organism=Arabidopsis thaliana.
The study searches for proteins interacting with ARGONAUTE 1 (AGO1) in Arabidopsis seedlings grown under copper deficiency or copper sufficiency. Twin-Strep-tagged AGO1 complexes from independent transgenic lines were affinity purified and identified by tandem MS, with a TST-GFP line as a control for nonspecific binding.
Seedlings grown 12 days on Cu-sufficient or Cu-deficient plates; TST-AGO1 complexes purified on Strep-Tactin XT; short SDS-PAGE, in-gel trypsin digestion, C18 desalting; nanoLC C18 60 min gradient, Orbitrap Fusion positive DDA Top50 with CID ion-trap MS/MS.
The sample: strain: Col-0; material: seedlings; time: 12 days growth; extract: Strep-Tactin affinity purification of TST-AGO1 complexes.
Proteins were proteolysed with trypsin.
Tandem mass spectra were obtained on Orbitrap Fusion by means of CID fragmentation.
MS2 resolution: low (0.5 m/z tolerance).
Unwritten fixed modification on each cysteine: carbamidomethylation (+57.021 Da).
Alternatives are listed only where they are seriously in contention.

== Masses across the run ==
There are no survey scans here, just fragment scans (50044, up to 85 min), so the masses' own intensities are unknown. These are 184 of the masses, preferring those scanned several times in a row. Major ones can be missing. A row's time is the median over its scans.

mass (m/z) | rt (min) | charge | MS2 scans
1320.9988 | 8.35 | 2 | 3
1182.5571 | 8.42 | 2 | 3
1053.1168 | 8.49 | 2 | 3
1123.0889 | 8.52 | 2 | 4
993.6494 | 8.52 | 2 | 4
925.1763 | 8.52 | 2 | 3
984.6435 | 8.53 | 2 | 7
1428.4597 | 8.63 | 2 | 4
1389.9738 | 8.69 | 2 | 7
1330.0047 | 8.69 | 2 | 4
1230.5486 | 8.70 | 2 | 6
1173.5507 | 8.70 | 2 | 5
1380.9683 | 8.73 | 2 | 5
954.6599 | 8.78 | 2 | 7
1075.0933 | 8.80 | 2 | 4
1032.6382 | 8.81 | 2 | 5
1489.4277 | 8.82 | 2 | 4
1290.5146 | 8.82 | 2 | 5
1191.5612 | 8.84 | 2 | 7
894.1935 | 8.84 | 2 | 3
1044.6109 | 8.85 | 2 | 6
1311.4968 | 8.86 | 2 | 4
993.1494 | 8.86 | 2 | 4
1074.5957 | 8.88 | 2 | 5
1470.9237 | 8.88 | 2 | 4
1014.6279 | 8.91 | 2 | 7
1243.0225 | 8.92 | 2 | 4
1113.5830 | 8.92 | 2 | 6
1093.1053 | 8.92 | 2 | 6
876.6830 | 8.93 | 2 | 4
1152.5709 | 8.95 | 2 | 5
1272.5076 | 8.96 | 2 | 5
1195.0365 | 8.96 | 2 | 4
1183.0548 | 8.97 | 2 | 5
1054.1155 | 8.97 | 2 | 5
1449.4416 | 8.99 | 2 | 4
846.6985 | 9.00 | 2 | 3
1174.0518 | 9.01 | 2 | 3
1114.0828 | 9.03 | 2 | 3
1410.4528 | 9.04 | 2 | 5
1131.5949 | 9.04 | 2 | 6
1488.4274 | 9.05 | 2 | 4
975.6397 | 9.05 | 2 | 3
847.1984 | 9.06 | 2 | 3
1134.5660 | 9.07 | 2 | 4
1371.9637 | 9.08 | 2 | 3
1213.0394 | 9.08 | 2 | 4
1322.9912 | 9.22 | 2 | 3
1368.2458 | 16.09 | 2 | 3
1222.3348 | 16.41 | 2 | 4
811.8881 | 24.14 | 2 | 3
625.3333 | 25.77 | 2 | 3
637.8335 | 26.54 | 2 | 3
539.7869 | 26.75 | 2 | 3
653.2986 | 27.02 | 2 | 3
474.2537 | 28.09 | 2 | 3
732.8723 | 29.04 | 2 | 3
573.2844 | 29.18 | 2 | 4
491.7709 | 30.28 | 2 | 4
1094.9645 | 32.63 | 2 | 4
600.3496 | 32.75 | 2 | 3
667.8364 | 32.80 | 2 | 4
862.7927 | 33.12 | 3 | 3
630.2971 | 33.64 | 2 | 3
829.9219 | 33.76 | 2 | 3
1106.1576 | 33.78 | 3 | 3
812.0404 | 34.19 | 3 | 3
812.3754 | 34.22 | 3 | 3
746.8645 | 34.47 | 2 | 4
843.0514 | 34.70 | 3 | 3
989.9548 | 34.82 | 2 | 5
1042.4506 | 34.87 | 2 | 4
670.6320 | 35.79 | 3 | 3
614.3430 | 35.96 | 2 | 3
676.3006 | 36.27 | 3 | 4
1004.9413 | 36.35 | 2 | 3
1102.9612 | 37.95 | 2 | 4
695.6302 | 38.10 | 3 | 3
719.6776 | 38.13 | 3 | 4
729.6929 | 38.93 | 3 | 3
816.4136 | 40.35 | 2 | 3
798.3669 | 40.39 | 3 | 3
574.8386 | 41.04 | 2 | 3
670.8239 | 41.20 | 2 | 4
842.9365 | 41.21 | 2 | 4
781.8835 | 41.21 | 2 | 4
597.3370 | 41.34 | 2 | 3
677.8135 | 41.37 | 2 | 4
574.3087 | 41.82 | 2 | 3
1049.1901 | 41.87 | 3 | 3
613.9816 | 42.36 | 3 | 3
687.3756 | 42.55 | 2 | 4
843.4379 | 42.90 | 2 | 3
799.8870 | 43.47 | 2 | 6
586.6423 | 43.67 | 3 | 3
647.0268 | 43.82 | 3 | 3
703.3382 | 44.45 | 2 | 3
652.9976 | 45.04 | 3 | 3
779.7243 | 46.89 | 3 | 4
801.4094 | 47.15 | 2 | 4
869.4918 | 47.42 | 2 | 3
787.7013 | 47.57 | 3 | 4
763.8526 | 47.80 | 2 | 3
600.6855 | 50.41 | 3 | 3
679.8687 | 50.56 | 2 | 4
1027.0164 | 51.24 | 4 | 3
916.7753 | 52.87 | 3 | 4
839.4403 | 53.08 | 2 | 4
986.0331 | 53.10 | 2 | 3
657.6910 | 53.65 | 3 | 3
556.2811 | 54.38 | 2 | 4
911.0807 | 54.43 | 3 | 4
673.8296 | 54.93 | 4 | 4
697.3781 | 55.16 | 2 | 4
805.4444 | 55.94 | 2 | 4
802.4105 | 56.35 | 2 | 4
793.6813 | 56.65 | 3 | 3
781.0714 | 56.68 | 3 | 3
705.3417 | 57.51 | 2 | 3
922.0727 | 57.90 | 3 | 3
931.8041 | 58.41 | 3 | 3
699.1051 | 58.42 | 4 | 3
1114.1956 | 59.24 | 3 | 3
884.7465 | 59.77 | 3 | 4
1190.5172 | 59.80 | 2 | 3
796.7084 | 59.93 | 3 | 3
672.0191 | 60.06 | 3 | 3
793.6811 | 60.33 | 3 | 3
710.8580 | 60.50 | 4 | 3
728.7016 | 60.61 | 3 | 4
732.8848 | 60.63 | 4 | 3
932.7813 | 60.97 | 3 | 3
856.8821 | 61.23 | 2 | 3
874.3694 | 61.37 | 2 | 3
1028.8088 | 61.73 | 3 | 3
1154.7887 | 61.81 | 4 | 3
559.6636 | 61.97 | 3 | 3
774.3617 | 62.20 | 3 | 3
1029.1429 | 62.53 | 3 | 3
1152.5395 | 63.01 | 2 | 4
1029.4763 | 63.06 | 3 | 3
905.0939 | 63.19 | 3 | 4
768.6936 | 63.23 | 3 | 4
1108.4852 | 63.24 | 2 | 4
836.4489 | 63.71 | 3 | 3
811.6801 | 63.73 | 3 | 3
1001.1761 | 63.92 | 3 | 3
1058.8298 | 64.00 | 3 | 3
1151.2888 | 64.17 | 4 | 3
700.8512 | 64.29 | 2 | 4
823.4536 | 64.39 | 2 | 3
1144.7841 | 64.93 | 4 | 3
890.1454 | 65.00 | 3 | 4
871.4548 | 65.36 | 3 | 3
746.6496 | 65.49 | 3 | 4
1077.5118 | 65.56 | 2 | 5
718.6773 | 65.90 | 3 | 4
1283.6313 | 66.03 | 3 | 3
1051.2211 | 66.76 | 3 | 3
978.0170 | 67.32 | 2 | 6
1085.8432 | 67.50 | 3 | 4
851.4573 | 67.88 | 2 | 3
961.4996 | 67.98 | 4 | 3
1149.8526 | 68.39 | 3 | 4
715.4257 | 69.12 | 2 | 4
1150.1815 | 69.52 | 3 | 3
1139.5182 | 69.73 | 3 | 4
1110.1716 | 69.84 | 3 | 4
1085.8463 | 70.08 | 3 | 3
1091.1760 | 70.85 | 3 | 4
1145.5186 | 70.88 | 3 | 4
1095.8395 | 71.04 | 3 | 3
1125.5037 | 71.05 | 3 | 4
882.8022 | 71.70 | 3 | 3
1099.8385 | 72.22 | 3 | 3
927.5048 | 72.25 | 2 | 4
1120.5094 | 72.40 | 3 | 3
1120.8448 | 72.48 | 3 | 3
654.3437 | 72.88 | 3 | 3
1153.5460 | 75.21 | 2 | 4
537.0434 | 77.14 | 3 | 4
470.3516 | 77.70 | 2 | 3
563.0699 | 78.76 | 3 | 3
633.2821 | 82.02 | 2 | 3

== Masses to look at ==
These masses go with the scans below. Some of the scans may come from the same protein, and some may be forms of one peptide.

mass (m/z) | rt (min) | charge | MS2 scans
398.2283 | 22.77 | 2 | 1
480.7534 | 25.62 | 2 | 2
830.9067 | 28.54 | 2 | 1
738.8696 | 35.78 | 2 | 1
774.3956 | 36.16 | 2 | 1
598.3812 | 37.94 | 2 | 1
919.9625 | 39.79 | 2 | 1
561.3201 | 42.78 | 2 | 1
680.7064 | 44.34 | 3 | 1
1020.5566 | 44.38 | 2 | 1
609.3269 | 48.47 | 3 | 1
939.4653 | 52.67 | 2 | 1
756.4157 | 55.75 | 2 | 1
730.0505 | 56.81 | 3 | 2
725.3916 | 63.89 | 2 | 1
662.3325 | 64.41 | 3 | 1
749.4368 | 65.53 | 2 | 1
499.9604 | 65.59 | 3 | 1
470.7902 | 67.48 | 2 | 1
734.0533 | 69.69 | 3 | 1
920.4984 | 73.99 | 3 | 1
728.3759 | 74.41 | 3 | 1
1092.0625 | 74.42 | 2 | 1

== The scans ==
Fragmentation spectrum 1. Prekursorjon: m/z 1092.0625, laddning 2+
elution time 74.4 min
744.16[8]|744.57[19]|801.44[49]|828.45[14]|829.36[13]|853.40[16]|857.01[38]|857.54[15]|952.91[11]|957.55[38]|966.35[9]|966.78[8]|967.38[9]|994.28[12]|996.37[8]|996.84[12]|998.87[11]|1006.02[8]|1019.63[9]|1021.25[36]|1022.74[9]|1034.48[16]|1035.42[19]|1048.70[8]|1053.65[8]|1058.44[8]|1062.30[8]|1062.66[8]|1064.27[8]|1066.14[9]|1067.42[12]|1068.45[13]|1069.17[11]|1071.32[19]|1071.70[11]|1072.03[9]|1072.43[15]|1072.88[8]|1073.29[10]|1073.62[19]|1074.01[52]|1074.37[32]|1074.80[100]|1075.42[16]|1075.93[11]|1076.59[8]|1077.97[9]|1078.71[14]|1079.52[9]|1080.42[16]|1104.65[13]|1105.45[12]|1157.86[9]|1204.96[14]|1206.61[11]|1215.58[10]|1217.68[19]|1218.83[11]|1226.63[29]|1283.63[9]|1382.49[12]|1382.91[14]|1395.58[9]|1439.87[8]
Rank 1: [Gln->pyro-Glu]-QCGAAPGDLILFGVGPVTSVNK
Probability: 90%
Lower-ranked matches: -
Source protein: Aspartate--tRNA ligase, chloroplastic/mitochondrial (At4g33760, F4JJT9)
Assigned peaks:
801.44 y8
957.55 y10
857.01 y17²⁺
1226.63 b12
744.57 y7
1217.68 y12
853.40 b9
1104.65 y11
1218.83 y12 13C
1283.63 b13
966.35 b10
1062.66 b11-NH3

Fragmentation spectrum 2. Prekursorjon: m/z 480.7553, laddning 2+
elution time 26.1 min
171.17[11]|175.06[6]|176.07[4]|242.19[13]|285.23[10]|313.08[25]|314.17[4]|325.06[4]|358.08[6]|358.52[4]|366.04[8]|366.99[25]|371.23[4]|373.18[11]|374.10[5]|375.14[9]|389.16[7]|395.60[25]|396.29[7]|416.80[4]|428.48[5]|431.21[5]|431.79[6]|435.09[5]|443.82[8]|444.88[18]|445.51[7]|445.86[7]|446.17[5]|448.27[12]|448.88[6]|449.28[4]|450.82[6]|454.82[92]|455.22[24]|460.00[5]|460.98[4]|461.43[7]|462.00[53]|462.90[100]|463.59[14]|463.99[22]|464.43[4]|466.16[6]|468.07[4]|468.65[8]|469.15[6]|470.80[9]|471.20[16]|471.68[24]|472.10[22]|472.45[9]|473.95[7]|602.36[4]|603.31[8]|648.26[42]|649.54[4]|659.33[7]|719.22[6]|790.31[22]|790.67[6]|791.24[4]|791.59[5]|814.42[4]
Rank 1: GLAAPSETSK
Probability: 55%
Lower-ranked matches: -
Source protein: Pre-mRNA cleavage complex 2 Pcf11-like protein (At2g36480, F4IMY0), if the peptide is right
Assigned peaks:
648.26 y6
313.08 b4
395.60 y8²⁺
471.68 precursor-H2O²⁺
790.31 y8
242.19 b3
171.17 b2
285.23 a4
719.22 y7
446.17 y4-H2O
814.42 b9

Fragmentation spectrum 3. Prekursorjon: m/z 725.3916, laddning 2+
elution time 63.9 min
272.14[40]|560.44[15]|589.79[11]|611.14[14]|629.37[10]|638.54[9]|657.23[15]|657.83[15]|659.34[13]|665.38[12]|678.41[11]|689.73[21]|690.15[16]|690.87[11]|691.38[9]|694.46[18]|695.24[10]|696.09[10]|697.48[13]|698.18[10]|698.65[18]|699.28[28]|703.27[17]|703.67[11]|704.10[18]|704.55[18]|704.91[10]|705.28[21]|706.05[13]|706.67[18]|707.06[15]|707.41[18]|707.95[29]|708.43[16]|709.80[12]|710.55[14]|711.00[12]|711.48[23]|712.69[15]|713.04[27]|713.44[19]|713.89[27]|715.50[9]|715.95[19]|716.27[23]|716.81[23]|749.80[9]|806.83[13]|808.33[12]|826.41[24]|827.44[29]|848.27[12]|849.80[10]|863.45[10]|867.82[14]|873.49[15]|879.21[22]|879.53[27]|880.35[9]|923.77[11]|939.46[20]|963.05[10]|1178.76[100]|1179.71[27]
Rank 1: VETFTSRFPIPGV
Probability: 45%
Lower-ranked matches: -
Source protein: Serine hydroxymethyltransferase 3, chloroplastic (SHM3, Q94JQ3), if the peptide is right
Assigned peaks:
1178.76 b10
272.14 y3
1179.71 b10 13C
716.27 precursor-H2O²⁺
665.38 b6
629.37 y6

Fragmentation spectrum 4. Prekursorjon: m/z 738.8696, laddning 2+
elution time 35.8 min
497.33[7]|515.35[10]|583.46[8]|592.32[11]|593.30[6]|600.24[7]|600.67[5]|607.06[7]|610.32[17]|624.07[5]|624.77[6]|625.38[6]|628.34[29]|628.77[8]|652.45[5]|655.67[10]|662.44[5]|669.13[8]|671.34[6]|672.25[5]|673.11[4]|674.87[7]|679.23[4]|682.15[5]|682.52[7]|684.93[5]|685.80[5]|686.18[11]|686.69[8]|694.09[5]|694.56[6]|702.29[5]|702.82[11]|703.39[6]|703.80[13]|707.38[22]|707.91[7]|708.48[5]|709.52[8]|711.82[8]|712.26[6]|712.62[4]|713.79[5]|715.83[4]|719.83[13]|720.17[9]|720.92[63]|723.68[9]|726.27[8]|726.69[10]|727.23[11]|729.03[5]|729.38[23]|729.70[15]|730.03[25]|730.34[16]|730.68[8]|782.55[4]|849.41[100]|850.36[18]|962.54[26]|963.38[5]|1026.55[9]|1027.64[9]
Rank 1: VASSGILPSSGSGSDR
Probability: 60%
Lower-ranked matches: -
Source protein: Pre-mRNA cleavage complex 2 Pcf11-like protein (At2g36480, F4IMY0), if the peptide is right
Assigned peaks:
849.41 y9
628.34 b7
962.54 y10
730.03 precursor-H2O²⁺
707.38 b8-H2O
850.36 y9 13C
610.32 b7-H2O or y13²⁺
515.35 b6
497.33 b6-H2O
963.38 y10 13C

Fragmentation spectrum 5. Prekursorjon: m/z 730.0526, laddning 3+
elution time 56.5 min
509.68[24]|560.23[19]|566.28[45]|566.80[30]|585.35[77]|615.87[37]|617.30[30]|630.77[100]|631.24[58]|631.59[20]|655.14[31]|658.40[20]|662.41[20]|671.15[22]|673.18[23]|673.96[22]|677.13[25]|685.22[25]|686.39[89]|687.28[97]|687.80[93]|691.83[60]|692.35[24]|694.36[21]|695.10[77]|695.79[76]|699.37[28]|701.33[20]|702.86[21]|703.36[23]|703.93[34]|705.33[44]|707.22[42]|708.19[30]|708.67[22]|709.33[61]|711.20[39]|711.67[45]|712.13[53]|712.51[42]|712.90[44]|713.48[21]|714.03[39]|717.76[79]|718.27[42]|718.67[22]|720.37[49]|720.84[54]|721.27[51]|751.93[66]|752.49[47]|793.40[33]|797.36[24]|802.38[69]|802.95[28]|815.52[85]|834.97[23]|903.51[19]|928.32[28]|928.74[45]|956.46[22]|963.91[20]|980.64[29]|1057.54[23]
Rank 1: YLEDRHGFIEIETPILSR
Probability: 99%
Lower-ranked matches: -
Source protein: Aspartate--tRNA ligase, chloroplastic/mitochondrial (At4g33760, F4JJT9)
Assigned peaks:
630.77 b10²⁺
687.28 b11²⁺
686.39 y6
815.52 y7
585.35 y5
802.38 b13²⁺
751.93 b12²⁺
566.28 b9²⁺
928.74 y8
797.36 b6-NH3 or y7-H2O
509.68 b8²⁺
1057.54 y9
956.46 y16²⁺
963.91 b16²⁺

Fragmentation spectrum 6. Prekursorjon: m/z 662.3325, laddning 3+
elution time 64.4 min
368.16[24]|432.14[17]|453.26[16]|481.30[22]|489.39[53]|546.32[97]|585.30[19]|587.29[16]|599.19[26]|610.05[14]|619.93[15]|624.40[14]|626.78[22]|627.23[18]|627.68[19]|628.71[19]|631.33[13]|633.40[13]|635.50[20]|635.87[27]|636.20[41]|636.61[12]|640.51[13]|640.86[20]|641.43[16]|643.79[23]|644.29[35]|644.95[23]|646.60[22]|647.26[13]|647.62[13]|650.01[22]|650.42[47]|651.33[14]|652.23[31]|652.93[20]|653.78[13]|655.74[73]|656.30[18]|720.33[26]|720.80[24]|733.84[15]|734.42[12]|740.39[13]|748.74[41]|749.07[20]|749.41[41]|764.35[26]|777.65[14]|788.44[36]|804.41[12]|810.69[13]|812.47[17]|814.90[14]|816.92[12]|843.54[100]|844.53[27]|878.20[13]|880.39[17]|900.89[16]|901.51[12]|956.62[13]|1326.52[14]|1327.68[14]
Rank 1: ALAYDMVYNGVEIGGGSLR
Probability: 90%
Lower-ranked matches: -
Source protein: Aspartate--tRNA ligase, chloroplastic/mitochondrial (At4g33760, F4JJT9)
Assigned peaks:
546.32 y6
489.39 y5
748.74 b14²⁺
788.44 y8
764.35 b7
720.33 b13²⁺
432.14 y4
641.43 y7-H2O
900.89 y17²⁺
1326.52 b12
1327.68 b12 13C
777.65 b15²⁺
647.26 b6-H2O

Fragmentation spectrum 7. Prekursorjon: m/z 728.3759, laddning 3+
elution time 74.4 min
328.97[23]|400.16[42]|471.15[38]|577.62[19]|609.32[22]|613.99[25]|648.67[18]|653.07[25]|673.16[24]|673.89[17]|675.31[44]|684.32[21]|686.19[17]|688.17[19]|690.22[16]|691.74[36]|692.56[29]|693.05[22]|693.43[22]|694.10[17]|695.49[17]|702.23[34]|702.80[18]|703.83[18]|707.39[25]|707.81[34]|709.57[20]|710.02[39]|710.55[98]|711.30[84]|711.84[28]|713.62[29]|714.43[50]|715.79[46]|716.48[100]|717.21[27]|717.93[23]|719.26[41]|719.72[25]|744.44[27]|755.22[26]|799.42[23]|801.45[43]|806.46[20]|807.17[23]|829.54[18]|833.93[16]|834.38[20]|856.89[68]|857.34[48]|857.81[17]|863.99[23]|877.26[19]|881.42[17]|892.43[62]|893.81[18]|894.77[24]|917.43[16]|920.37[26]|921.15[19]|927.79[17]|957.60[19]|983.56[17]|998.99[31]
Same neutral mass as scan 1, at another charge and at about the same time. Recurring here: scan 1's y7, y8, y10 and y17²⁺.
Rank 1: [Gln->pyro-Glu]-QCGAAPGDLILFGVGPVTSVNK
Probability: 90%
Lower-ranked matches: -
Source protein: Aspartate--tRNA ligase, chloroplastic/mitochondrial (At4g33760, F4JJT9)
Assigned peaks:
856.89 y17²⁺
892.43 y18²⁺
801.45 y8
400.16 b4
471.15 b5
691.74 b14²⁺
744.44 y7
613.99 b12²⁺
328.97 b3
609.32 y12²⁺
957.60 y10

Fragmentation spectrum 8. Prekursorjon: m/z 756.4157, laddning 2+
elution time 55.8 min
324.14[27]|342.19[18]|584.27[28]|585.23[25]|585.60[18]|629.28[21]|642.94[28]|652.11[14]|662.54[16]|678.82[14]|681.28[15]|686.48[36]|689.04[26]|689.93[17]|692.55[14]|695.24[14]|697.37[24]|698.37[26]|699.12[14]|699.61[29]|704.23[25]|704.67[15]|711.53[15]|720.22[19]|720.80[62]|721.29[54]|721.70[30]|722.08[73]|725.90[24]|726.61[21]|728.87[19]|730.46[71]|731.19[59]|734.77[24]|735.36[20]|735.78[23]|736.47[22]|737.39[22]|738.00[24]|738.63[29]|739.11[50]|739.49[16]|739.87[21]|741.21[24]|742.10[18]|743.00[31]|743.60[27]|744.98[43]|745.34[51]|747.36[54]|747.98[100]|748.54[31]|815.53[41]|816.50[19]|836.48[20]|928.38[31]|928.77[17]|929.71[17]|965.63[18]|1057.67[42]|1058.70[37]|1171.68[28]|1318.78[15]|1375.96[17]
Against scan 5, the neutral mass is about 676.32 Da lighter. Recurring here: that scan's y6, y7 and y9.
Rank 1: HGFIEIETPILSR
Probability: 99%
Lower-ranked matches: -
Source protein: Aspartate--tRNA ligase, chloroplastic/mitochondrial (At4g33760, F4JJT9)
Assigned peaks:
747.36 precursor-H2O²⁺
1057.67 y9
815.53 y7
686.48 y6
584.27 b5
324.14 b3-H2O
697.37 b6
816.50 y7 13C
342.19 b3

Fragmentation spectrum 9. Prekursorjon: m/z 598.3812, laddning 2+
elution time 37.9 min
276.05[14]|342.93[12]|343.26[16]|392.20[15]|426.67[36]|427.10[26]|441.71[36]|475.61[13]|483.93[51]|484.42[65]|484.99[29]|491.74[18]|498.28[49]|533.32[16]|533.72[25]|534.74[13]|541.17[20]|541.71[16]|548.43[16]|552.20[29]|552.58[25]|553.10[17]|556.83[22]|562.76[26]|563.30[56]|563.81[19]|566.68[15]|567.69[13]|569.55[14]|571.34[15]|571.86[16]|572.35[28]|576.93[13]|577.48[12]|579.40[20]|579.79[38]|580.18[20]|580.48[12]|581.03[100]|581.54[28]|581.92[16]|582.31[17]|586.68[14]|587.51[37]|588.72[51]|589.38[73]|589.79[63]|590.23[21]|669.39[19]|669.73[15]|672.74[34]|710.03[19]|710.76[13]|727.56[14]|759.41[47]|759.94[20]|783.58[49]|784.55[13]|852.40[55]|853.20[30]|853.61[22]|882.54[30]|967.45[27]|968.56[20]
Rank 1: SLLVNGKPVIR
Probability: 65%
Lower-ranked matches: -
Source protein: Alanine--tRNA ligase, chloroplastic/mitochondrial (EMB86, Q9FFC7), if the peptide is right
Assigned peaks:
589.38 precursor-H2O²⁺
484.42 y4
783.58 y7
498.28 y9²⁺
441.71 y8²⁺
882.54 y8
669.39 y6
784.55 y7 13C

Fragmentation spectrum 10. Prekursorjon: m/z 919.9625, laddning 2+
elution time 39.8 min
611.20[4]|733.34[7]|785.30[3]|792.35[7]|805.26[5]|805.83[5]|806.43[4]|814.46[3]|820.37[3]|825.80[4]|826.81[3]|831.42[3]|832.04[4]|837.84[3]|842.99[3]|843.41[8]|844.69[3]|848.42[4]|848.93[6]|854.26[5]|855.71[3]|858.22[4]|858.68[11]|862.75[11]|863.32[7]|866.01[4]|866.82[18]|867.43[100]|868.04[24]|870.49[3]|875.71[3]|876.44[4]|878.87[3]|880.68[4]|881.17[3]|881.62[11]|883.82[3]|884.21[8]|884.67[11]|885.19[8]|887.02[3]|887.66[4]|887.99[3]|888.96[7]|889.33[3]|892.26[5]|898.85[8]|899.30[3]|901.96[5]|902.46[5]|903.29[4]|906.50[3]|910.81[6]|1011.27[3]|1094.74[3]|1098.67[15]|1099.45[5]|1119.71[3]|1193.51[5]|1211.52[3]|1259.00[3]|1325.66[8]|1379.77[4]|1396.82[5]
Rank 1: ISELANISYDSANDKAK
Probability: 90%
Lower-ranked matches: -
Source protein: Alanine--tRNA ligase, chloroplastic/mitochondrial (EMB86, Q9FFC7)
Assigned peaks:
1098.67 y10
1325.66 y12
733.34 y7
1396.82 y13
848.42 y8
1211.52 y11
831.42 y8-NH3

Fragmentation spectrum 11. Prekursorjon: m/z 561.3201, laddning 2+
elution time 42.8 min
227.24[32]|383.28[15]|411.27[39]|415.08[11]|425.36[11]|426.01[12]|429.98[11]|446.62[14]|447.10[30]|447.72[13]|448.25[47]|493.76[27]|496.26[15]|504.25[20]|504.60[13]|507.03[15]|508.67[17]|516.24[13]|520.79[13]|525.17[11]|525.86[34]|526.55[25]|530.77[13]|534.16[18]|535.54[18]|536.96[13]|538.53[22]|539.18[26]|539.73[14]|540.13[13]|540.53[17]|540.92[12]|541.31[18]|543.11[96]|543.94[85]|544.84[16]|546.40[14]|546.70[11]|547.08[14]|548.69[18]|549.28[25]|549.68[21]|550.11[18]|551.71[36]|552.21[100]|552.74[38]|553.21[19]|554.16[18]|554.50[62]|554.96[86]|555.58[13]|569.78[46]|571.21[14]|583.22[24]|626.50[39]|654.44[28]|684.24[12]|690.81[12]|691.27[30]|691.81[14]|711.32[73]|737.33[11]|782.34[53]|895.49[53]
Rank 1: LIIAGASAYSR
Probability: 99%
Lower-ranked matches: -
Source protein: Serine hydroxymethyltransferase 3, chloroplastic (SHM3, Q94JQ3)
Assigned peaks:
552.21 precursor-H2O²⁺
711.32 y7
895.49 y9
782.34 y8
448.25 y9²⁺
411.27 b4
626.50 b7
227.24 b2
654.44 y6
583.22 y5
496.26 y4
383.28 a4

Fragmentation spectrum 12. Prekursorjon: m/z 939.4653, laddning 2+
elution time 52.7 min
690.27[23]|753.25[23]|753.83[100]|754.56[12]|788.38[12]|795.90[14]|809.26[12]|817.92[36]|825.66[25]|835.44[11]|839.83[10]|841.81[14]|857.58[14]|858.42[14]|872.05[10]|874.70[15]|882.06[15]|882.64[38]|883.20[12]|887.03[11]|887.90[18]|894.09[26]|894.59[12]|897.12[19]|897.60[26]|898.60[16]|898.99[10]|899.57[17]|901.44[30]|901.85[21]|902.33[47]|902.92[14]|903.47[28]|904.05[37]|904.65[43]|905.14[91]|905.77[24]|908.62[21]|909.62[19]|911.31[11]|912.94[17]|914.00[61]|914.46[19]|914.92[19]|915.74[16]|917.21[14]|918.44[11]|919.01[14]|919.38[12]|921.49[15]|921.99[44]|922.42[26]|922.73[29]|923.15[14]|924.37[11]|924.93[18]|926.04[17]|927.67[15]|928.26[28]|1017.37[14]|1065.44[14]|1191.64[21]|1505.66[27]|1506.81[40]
Rank 1: no reliable match

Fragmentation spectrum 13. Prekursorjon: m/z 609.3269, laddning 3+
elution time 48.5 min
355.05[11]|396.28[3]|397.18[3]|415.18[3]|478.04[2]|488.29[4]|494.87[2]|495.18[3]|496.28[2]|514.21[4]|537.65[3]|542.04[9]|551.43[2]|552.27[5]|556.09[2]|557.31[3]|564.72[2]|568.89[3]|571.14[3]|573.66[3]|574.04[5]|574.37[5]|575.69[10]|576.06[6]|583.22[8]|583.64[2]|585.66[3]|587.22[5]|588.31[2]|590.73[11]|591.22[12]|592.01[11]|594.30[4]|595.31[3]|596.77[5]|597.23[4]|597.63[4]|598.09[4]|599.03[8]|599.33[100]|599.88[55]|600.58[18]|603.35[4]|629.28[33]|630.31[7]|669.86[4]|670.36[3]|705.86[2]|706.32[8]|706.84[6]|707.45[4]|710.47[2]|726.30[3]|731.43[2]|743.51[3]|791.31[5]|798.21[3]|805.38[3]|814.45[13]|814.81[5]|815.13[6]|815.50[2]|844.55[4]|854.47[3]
Rank 1: TPSEVDPKQLQDLSIR
Probability: 99%
Lower-ranked matches: -
Source protein: Aspartate--tRNA ligase, chloroplastic/mitochondrial (At4g33760, F4JJT9)
Assigned peaks:
599.33 y10²⁺
629.28 b6
814.45 y14²⁺
590.73 y10-H2O²⁺ or y10-NH3²⁺
575.69 y15³⁺
542.04 y9-H2O²⁺
630.31 b6 13C
844.55 y7
514.21 b5
488.29 y4
854.47 b8
415.18 b4
731.43 y6

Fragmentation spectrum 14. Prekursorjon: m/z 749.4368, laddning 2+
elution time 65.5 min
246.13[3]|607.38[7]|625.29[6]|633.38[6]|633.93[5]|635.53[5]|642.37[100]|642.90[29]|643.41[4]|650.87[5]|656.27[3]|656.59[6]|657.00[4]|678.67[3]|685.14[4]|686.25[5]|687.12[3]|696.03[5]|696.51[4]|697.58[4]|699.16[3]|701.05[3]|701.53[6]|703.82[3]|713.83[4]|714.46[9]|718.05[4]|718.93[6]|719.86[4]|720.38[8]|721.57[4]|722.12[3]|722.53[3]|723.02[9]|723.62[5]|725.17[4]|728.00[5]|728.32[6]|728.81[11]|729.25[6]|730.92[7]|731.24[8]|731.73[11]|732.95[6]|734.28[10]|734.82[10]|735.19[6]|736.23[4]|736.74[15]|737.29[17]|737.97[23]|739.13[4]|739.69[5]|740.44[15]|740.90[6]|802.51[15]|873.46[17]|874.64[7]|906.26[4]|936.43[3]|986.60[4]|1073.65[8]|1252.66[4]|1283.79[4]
Rank 1: TLPISLATDNLLAR
Probability: 99%
Lower-ranked matches: -
Source protein: Pre-mRNA cleavage complex 2 Pcf11-like protein (At2g36480, F4IMY0)
Assigned peaks:
642.37 y12²⁺
873.46 y8
740.44 precursor-H2O²⁺
802.51 y7
1073.65 y10
607.38 b6-H2O
874.64 y8 13C
625.29 b6
701.53 y6
696.51 b7
986.60 y9
1283.79 y12
1252.66 b12
246.13 y2

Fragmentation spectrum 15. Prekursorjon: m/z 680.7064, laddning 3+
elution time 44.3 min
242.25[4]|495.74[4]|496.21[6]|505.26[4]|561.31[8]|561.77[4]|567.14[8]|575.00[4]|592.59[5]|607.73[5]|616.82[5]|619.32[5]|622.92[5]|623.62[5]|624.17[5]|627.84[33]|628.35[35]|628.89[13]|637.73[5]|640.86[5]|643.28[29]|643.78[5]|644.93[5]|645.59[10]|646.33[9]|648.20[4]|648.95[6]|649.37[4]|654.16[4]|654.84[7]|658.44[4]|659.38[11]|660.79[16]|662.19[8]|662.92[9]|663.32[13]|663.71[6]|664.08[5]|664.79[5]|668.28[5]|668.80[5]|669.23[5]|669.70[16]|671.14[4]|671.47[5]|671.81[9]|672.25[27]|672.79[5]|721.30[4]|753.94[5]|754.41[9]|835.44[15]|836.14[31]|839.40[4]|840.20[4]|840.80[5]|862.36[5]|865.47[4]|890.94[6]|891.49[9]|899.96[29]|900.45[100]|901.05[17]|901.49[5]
Rank 1: LKEYANAEIGLDKYAITK
Probability: 90%
Lower-ranked matches: -
Source protein: T-complex protein 1 subunit theta (CCT8, Q94K05)
Assigned peaks:
900.45 y16²⁺
643.28 y17³⁺
835.44 y15²⁺
659.38 b12²⁺
754.41 y14²⁺
561.31 y10²⁺
242.25 b2

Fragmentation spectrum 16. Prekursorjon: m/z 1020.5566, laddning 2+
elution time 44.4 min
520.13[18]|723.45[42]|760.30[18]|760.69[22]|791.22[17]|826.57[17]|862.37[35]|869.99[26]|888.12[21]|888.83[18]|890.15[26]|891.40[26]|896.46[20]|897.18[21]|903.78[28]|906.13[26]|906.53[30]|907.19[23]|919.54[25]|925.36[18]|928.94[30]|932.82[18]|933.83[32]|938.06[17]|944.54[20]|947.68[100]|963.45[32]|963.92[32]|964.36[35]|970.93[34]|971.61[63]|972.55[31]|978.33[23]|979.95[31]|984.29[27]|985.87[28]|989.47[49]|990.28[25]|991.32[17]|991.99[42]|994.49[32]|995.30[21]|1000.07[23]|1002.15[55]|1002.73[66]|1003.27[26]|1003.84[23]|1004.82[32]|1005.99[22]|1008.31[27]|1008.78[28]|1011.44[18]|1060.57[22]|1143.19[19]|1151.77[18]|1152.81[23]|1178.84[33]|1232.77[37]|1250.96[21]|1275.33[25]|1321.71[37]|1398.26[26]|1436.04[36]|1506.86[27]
Rank 1: LKEYANAEIGLDKYAITK
Probability: 99%
Lower-ranked matches: -
Source protein: T-complex protein 1 subunit theta (CCT8, Q94K05)
Assigned peaks:
947.68 b17²⁺
723.45 y6
1321.71 y12
1436.04 y13
964.36 y17²⁺
1008.78 y9
1506.86 y14
891.40 a8
919.54 b8
897.18 b16²⁺
1011.44 precursor-H2O²⁺

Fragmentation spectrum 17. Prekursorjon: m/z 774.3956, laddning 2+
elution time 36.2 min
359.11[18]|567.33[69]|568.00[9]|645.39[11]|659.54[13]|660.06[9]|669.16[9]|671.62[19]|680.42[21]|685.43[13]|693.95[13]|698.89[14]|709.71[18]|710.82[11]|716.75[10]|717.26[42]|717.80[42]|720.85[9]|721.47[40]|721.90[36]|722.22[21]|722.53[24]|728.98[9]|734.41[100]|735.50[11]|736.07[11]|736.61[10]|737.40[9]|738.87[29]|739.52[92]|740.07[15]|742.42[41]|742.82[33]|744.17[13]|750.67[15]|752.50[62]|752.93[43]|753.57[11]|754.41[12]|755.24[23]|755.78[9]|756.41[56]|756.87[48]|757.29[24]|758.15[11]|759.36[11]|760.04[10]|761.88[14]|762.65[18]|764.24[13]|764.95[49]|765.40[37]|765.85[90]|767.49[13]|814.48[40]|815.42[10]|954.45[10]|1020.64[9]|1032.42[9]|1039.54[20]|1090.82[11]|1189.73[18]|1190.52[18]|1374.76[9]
Rank 1: STPEGARDYLVPSR
Probability: 90%
Lower-ranked matches: -
Source protein: Aspartate--tRNA ligase, chloroplastic/mitochondrial (At4g33760, F4JJT9)
Assigned peaks:
734.41 y6
765.85 precursor-H2O²⁺
567.33 y10²⁺
814.48 b8
680.42 y12²⁺
1189.73 b11
359.11 y3
735.50 y6 13C
815.42 b8 13C

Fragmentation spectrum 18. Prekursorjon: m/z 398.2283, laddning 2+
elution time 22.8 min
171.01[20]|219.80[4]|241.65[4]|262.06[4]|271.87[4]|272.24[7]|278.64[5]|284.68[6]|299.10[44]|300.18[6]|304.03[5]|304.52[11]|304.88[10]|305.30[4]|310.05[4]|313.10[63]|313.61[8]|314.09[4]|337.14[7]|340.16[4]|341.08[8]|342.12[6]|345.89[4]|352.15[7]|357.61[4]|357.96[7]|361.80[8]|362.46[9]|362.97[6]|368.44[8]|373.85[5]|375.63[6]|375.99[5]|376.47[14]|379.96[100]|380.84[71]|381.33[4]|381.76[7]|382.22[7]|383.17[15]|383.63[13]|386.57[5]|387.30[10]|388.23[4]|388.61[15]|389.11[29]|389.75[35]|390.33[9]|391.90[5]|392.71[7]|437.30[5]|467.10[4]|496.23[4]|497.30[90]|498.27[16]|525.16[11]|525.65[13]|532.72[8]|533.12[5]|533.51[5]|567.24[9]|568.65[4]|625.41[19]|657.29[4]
Rank 1: GIQPQPR
Probability: 75%
Lower-ranked matches: -
Source protein: Pre-mRNA cleavage complex 2 Pcf11-like protein (At2g36480, F4IMY0), if the peptide is right
Assigned peaks:
497.30 y4
313.10 y5²⁺
299.10 b3
389.11 precursor-H2O²⁺
171.01 b2
625.41 y5
498.27 y4 13C
383.17 y3-NH3
382.22 y3-H2O
272.24 y2

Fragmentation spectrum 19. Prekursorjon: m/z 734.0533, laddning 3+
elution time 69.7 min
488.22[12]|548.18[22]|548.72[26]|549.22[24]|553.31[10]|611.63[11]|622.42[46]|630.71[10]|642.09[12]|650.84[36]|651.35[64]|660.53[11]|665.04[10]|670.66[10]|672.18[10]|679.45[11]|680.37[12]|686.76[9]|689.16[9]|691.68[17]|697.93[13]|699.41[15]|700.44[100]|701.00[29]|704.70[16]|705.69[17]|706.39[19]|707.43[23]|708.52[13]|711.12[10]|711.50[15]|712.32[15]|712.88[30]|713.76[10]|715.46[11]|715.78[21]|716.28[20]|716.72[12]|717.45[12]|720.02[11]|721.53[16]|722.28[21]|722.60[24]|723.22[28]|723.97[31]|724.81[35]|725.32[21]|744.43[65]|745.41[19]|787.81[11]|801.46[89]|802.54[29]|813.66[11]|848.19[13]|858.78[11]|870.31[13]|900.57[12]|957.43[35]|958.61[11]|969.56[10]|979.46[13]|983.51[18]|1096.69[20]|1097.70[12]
Relative to scan 1, the neutral mass is about 17.03 Da heavier. Recurring here: that scan's y7, y8 and y10. Shifted by that mass: that scan's b9 to 870.31, b10 to 983.51.
Rank 1: QCGAAPGDLILFGVGPVTSVNK
Probability: 99%
Lower-ranked matches: -
Source protein: Aspartate--tRNA ligase, chloroplastic/mitochondrial (At4g33760, F4JJT9)
Assigned peaks:
700.44 b14²⁺
801.46 y8
744.43 y7
622.42 b12²⁺
650.84 b13²⁺
957.43 y10
802.54 y8 13C
722.60 y14²⁺
548.18 y5
1096.69 b11
745.41 y7 13C
983.51 b10
870.31 b9
900.57 y9
488.22 b5
1097.70 b11 13C
958.61 y10 13C

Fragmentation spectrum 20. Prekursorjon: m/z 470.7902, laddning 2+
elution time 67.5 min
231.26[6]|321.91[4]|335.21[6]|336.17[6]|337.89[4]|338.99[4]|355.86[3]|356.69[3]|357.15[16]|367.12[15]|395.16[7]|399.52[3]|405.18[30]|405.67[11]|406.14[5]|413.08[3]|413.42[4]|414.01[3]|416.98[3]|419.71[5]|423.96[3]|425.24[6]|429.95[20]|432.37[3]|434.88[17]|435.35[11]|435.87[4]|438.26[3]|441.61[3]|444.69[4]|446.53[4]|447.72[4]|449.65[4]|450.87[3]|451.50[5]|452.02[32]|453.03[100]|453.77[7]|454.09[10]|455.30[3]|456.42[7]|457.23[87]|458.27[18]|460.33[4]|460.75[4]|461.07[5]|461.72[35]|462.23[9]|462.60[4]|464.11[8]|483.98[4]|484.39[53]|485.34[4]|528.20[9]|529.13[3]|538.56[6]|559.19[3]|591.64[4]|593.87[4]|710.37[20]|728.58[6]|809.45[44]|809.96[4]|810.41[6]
Rank 1: IVSLAPEVL
Probability: 99%
Lower-ranked matches: -
Source protein: Large ribosomal subunit protein uL14c (rpl14, P56792)
Assigned peaks:
457.23 y4
484.39 b5
809.45 b8
461.72 precursor-H2O²⁺
710.37 b7
458.27 y4 13C
528.20 y5
395.16 b4-H2O
231.26 y2
485.34 b5 13C
529.13 y5 13C

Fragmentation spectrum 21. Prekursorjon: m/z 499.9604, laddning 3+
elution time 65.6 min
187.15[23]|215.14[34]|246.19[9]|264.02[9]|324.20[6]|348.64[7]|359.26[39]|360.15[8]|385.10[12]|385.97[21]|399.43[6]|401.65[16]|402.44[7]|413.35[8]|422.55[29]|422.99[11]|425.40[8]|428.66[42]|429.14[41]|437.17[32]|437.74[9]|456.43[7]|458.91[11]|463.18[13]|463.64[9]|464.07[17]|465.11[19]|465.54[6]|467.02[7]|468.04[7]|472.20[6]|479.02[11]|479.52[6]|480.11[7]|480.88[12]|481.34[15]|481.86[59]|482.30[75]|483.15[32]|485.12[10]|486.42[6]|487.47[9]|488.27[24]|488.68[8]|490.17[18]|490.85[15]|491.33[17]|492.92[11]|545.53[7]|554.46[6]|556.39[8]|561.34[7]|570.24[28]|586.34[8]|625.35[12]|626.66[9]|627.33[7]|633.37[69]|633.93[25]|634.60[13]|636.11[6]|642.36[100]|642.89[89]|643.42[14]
Same neutral mass as scan 14, at another charge and at about the same time. The peaks in common include scan 14's b6, y2 and y12²⁺.
Rank 1: TLPISLATDNLLAR
Probability: 99%
Lower-ranked matches: -
Source protein: Pre-mRNA cleavage complex 2 Pcf11-like protein (At2g36480, F4IMY0)
Assigned peaks:
642.36 y12²⁺
359.26 y3
215.14 b2
437.17 y8²⁺
570.24 b11²⁺
187.15 a2
401.65 y7²⁺
625.35 b6
246.19 y2
586.34 y5
360.15 y3 13C
425.40 b4
399.43 b8²⁺
472.20 y4

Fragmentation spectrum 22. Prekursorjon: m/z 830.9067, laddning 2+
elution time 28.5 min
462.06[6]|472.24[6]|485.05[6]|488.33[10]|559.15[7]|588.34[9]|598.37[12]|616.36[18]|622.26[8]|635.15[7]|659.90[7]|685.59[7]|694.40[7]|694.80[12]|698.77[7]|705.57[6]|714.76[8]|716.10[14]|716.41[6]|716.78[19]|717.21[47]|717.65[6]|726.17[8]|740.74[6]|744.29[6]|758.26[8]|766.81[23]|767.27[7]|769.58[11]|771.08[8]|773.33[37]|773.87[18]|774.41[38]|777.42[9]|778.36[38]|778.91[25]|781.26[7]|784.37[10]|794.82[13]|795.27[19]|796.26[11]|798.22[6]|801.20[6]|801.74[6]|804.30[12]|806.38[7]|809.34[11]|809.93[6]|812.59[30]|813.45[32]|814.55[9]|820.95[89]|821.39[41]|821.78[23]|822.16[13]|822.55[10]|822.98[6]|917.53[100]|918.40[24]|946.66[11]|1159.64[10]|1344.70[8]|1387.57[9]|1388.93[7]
Rank 1: LCGGGGGGKPNFAQAGGR
Probability: 90%
Lower-ranked matches: -
Source protein: Alanine--tRNA ligase, chloroplastic/mitochondrial (EMB86, Q9FFC7)
Assigned peaks:
917.53 y9
774.41 y17²⁺
918.40 y9 13C
616.36 b8
598.37 b8-H2O
1159.64 y12
488.33 y5
1387.57 y16
588.34 a8
694.40 y16²⁺
744.29 b9
716.41 a9

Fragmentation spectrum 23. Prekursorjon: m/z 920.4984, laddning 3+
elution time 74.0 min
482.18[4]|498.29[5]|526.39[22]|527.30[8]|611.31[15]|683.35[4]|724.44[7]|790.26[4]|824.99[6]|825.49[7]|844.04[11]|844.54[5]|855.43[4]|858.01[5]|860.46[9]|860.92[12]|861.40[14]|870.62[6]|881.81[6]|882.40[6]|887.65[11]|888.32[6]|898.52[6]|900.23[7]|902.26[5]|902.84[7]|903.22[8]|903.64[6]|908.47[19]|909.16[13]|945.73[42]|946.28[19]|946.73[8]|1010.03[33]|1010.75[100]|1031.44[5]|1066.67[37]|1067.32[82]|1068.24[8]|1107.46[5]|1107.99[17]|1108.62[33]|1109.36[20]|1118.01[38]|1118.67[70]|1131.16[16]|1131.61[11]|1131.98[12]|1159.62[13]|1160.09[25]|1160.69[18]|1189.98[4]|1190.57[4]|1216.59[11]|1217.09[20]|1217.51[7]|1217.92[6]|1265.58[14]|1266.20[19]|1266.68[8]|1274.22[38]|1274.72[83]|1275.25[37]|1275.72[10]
Rank 1: VLDNGEIEGIAALVSSLDSAGKINFVK
Probability: 90%
Lower-ranked matches: -
Source protein: Aspartate--tRNA ligase, chloroplastic/mitochondrial (At4g33760, F4JJT9)
Assigned peaks:
945.73 y19²⁺
1274.22 y25²⁺
1066.67 y21²⁺
1010.03 y20²⁺
1160.09 y23²⁺
1217.09 y24²⁺
1131.16 y22²⁺
611.31 b6-NH3
860.92 y17²⁺
887.65 y26³⁺
824.99 y16²⁺
870.62 b8
683.35 y13²⁺

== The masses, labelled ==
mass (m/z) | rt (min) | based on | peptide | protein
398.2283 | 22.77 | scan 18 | GIQPQPR (uncertain) | Pre-mRNA cleavage complex 2 Pcf11-like protein (F4IMY0), if the peptide is right
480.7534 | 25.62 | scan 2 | GLAAPSETSK (uncertain) | Pre-mRNA cleavage complex 2 Pcf11-like protein (F4IMY0), if the peptide is right
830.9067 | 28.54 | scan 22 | LCGGGGGGKPNFAQAGGR | EMB86
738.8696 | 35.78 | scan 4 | VASSGILPSSGSGSDR (uncertain) | Pre-mRNA cleavage complex 2 Pcf11-like protein (F4IMY0), if the peptide is right
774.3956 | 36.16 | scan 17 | STPEGARDYLVPSR | At4g33760
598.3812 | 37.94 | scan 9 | SLLVNGKPVIR (uncertain) | EMB86, if the peptide is right
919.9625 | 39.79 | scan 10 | ISELANISYDSANDKAK | EMB86
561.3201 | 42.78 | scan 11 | LIIAGASAYSR | SHM3
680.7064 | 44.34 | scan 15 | LKEYANAEIGLDKYAITK | CCT8
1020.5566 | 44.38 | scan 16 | LKEYANAEIGLDKYAITK | CCT8
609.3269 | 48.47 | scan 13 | TPSEVDPKQLQDLSIR | At4g33760
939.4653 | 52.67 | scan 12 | no label | -
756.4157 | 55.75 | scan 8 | HGFIEIETPILSR | At4g33760
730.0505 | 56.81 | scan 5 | YLEDRHGFIEIETPILSR | At4g33760
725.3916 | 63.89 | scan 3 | VETFTSRFPIPGV (only a guess) | SHM3, if the peptide is right
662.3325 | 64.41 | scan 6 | ALAYDMVYNGVEIGGGSLR | At4g33760
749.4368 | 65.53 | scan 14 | TLPISLATDNLLAR | Pre-mRNA cleavage complex 2 Pcf11-like protein (F4IMY0)
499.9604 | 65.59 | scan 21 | TLPISLATDNLLAR | Pre-mRNA cleavage complex 2 Pcf11-like protein (F4IMY0)
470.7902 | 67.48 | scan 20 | IVSLAPEVL | rpl14
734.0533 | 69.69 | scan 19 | QCGAAPGDLILFGVGPVTSVNK | At4g33760
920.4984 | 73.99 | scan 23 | VLDNGEIEGIAALVSSLDSAGKINFVK | At4g33760
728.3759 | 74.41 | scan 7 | [Gln->pyro-Glu]-QCGAAPGDLILFGVGPVTSVNK | At4g33760
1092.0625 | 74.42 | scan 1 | [Gln->pyro-Glu]-QCGAAPGDLILFGVGPVTSVNK | At4g33760

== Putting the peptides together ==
- Scans 1, 5, 6, 7, 8, 13, 17, 19 and 23: 7 peptides of Aspartate--tRNA ligase, chloroplastic/mitochondrial (At4g33760, F4JJT9). These scans cover residues 232-263, 439-487, 551-569 and 647-662 of its 664 residues.
- Scans 10 and 22: 2 peptides of Alanine--tRNA ligase, chloroplastic/mitochondrial (EMB86, Q9FFC7). These scans cover residues 327-343 and 936-953 of its 978 residues. Scan 9 may belong here too.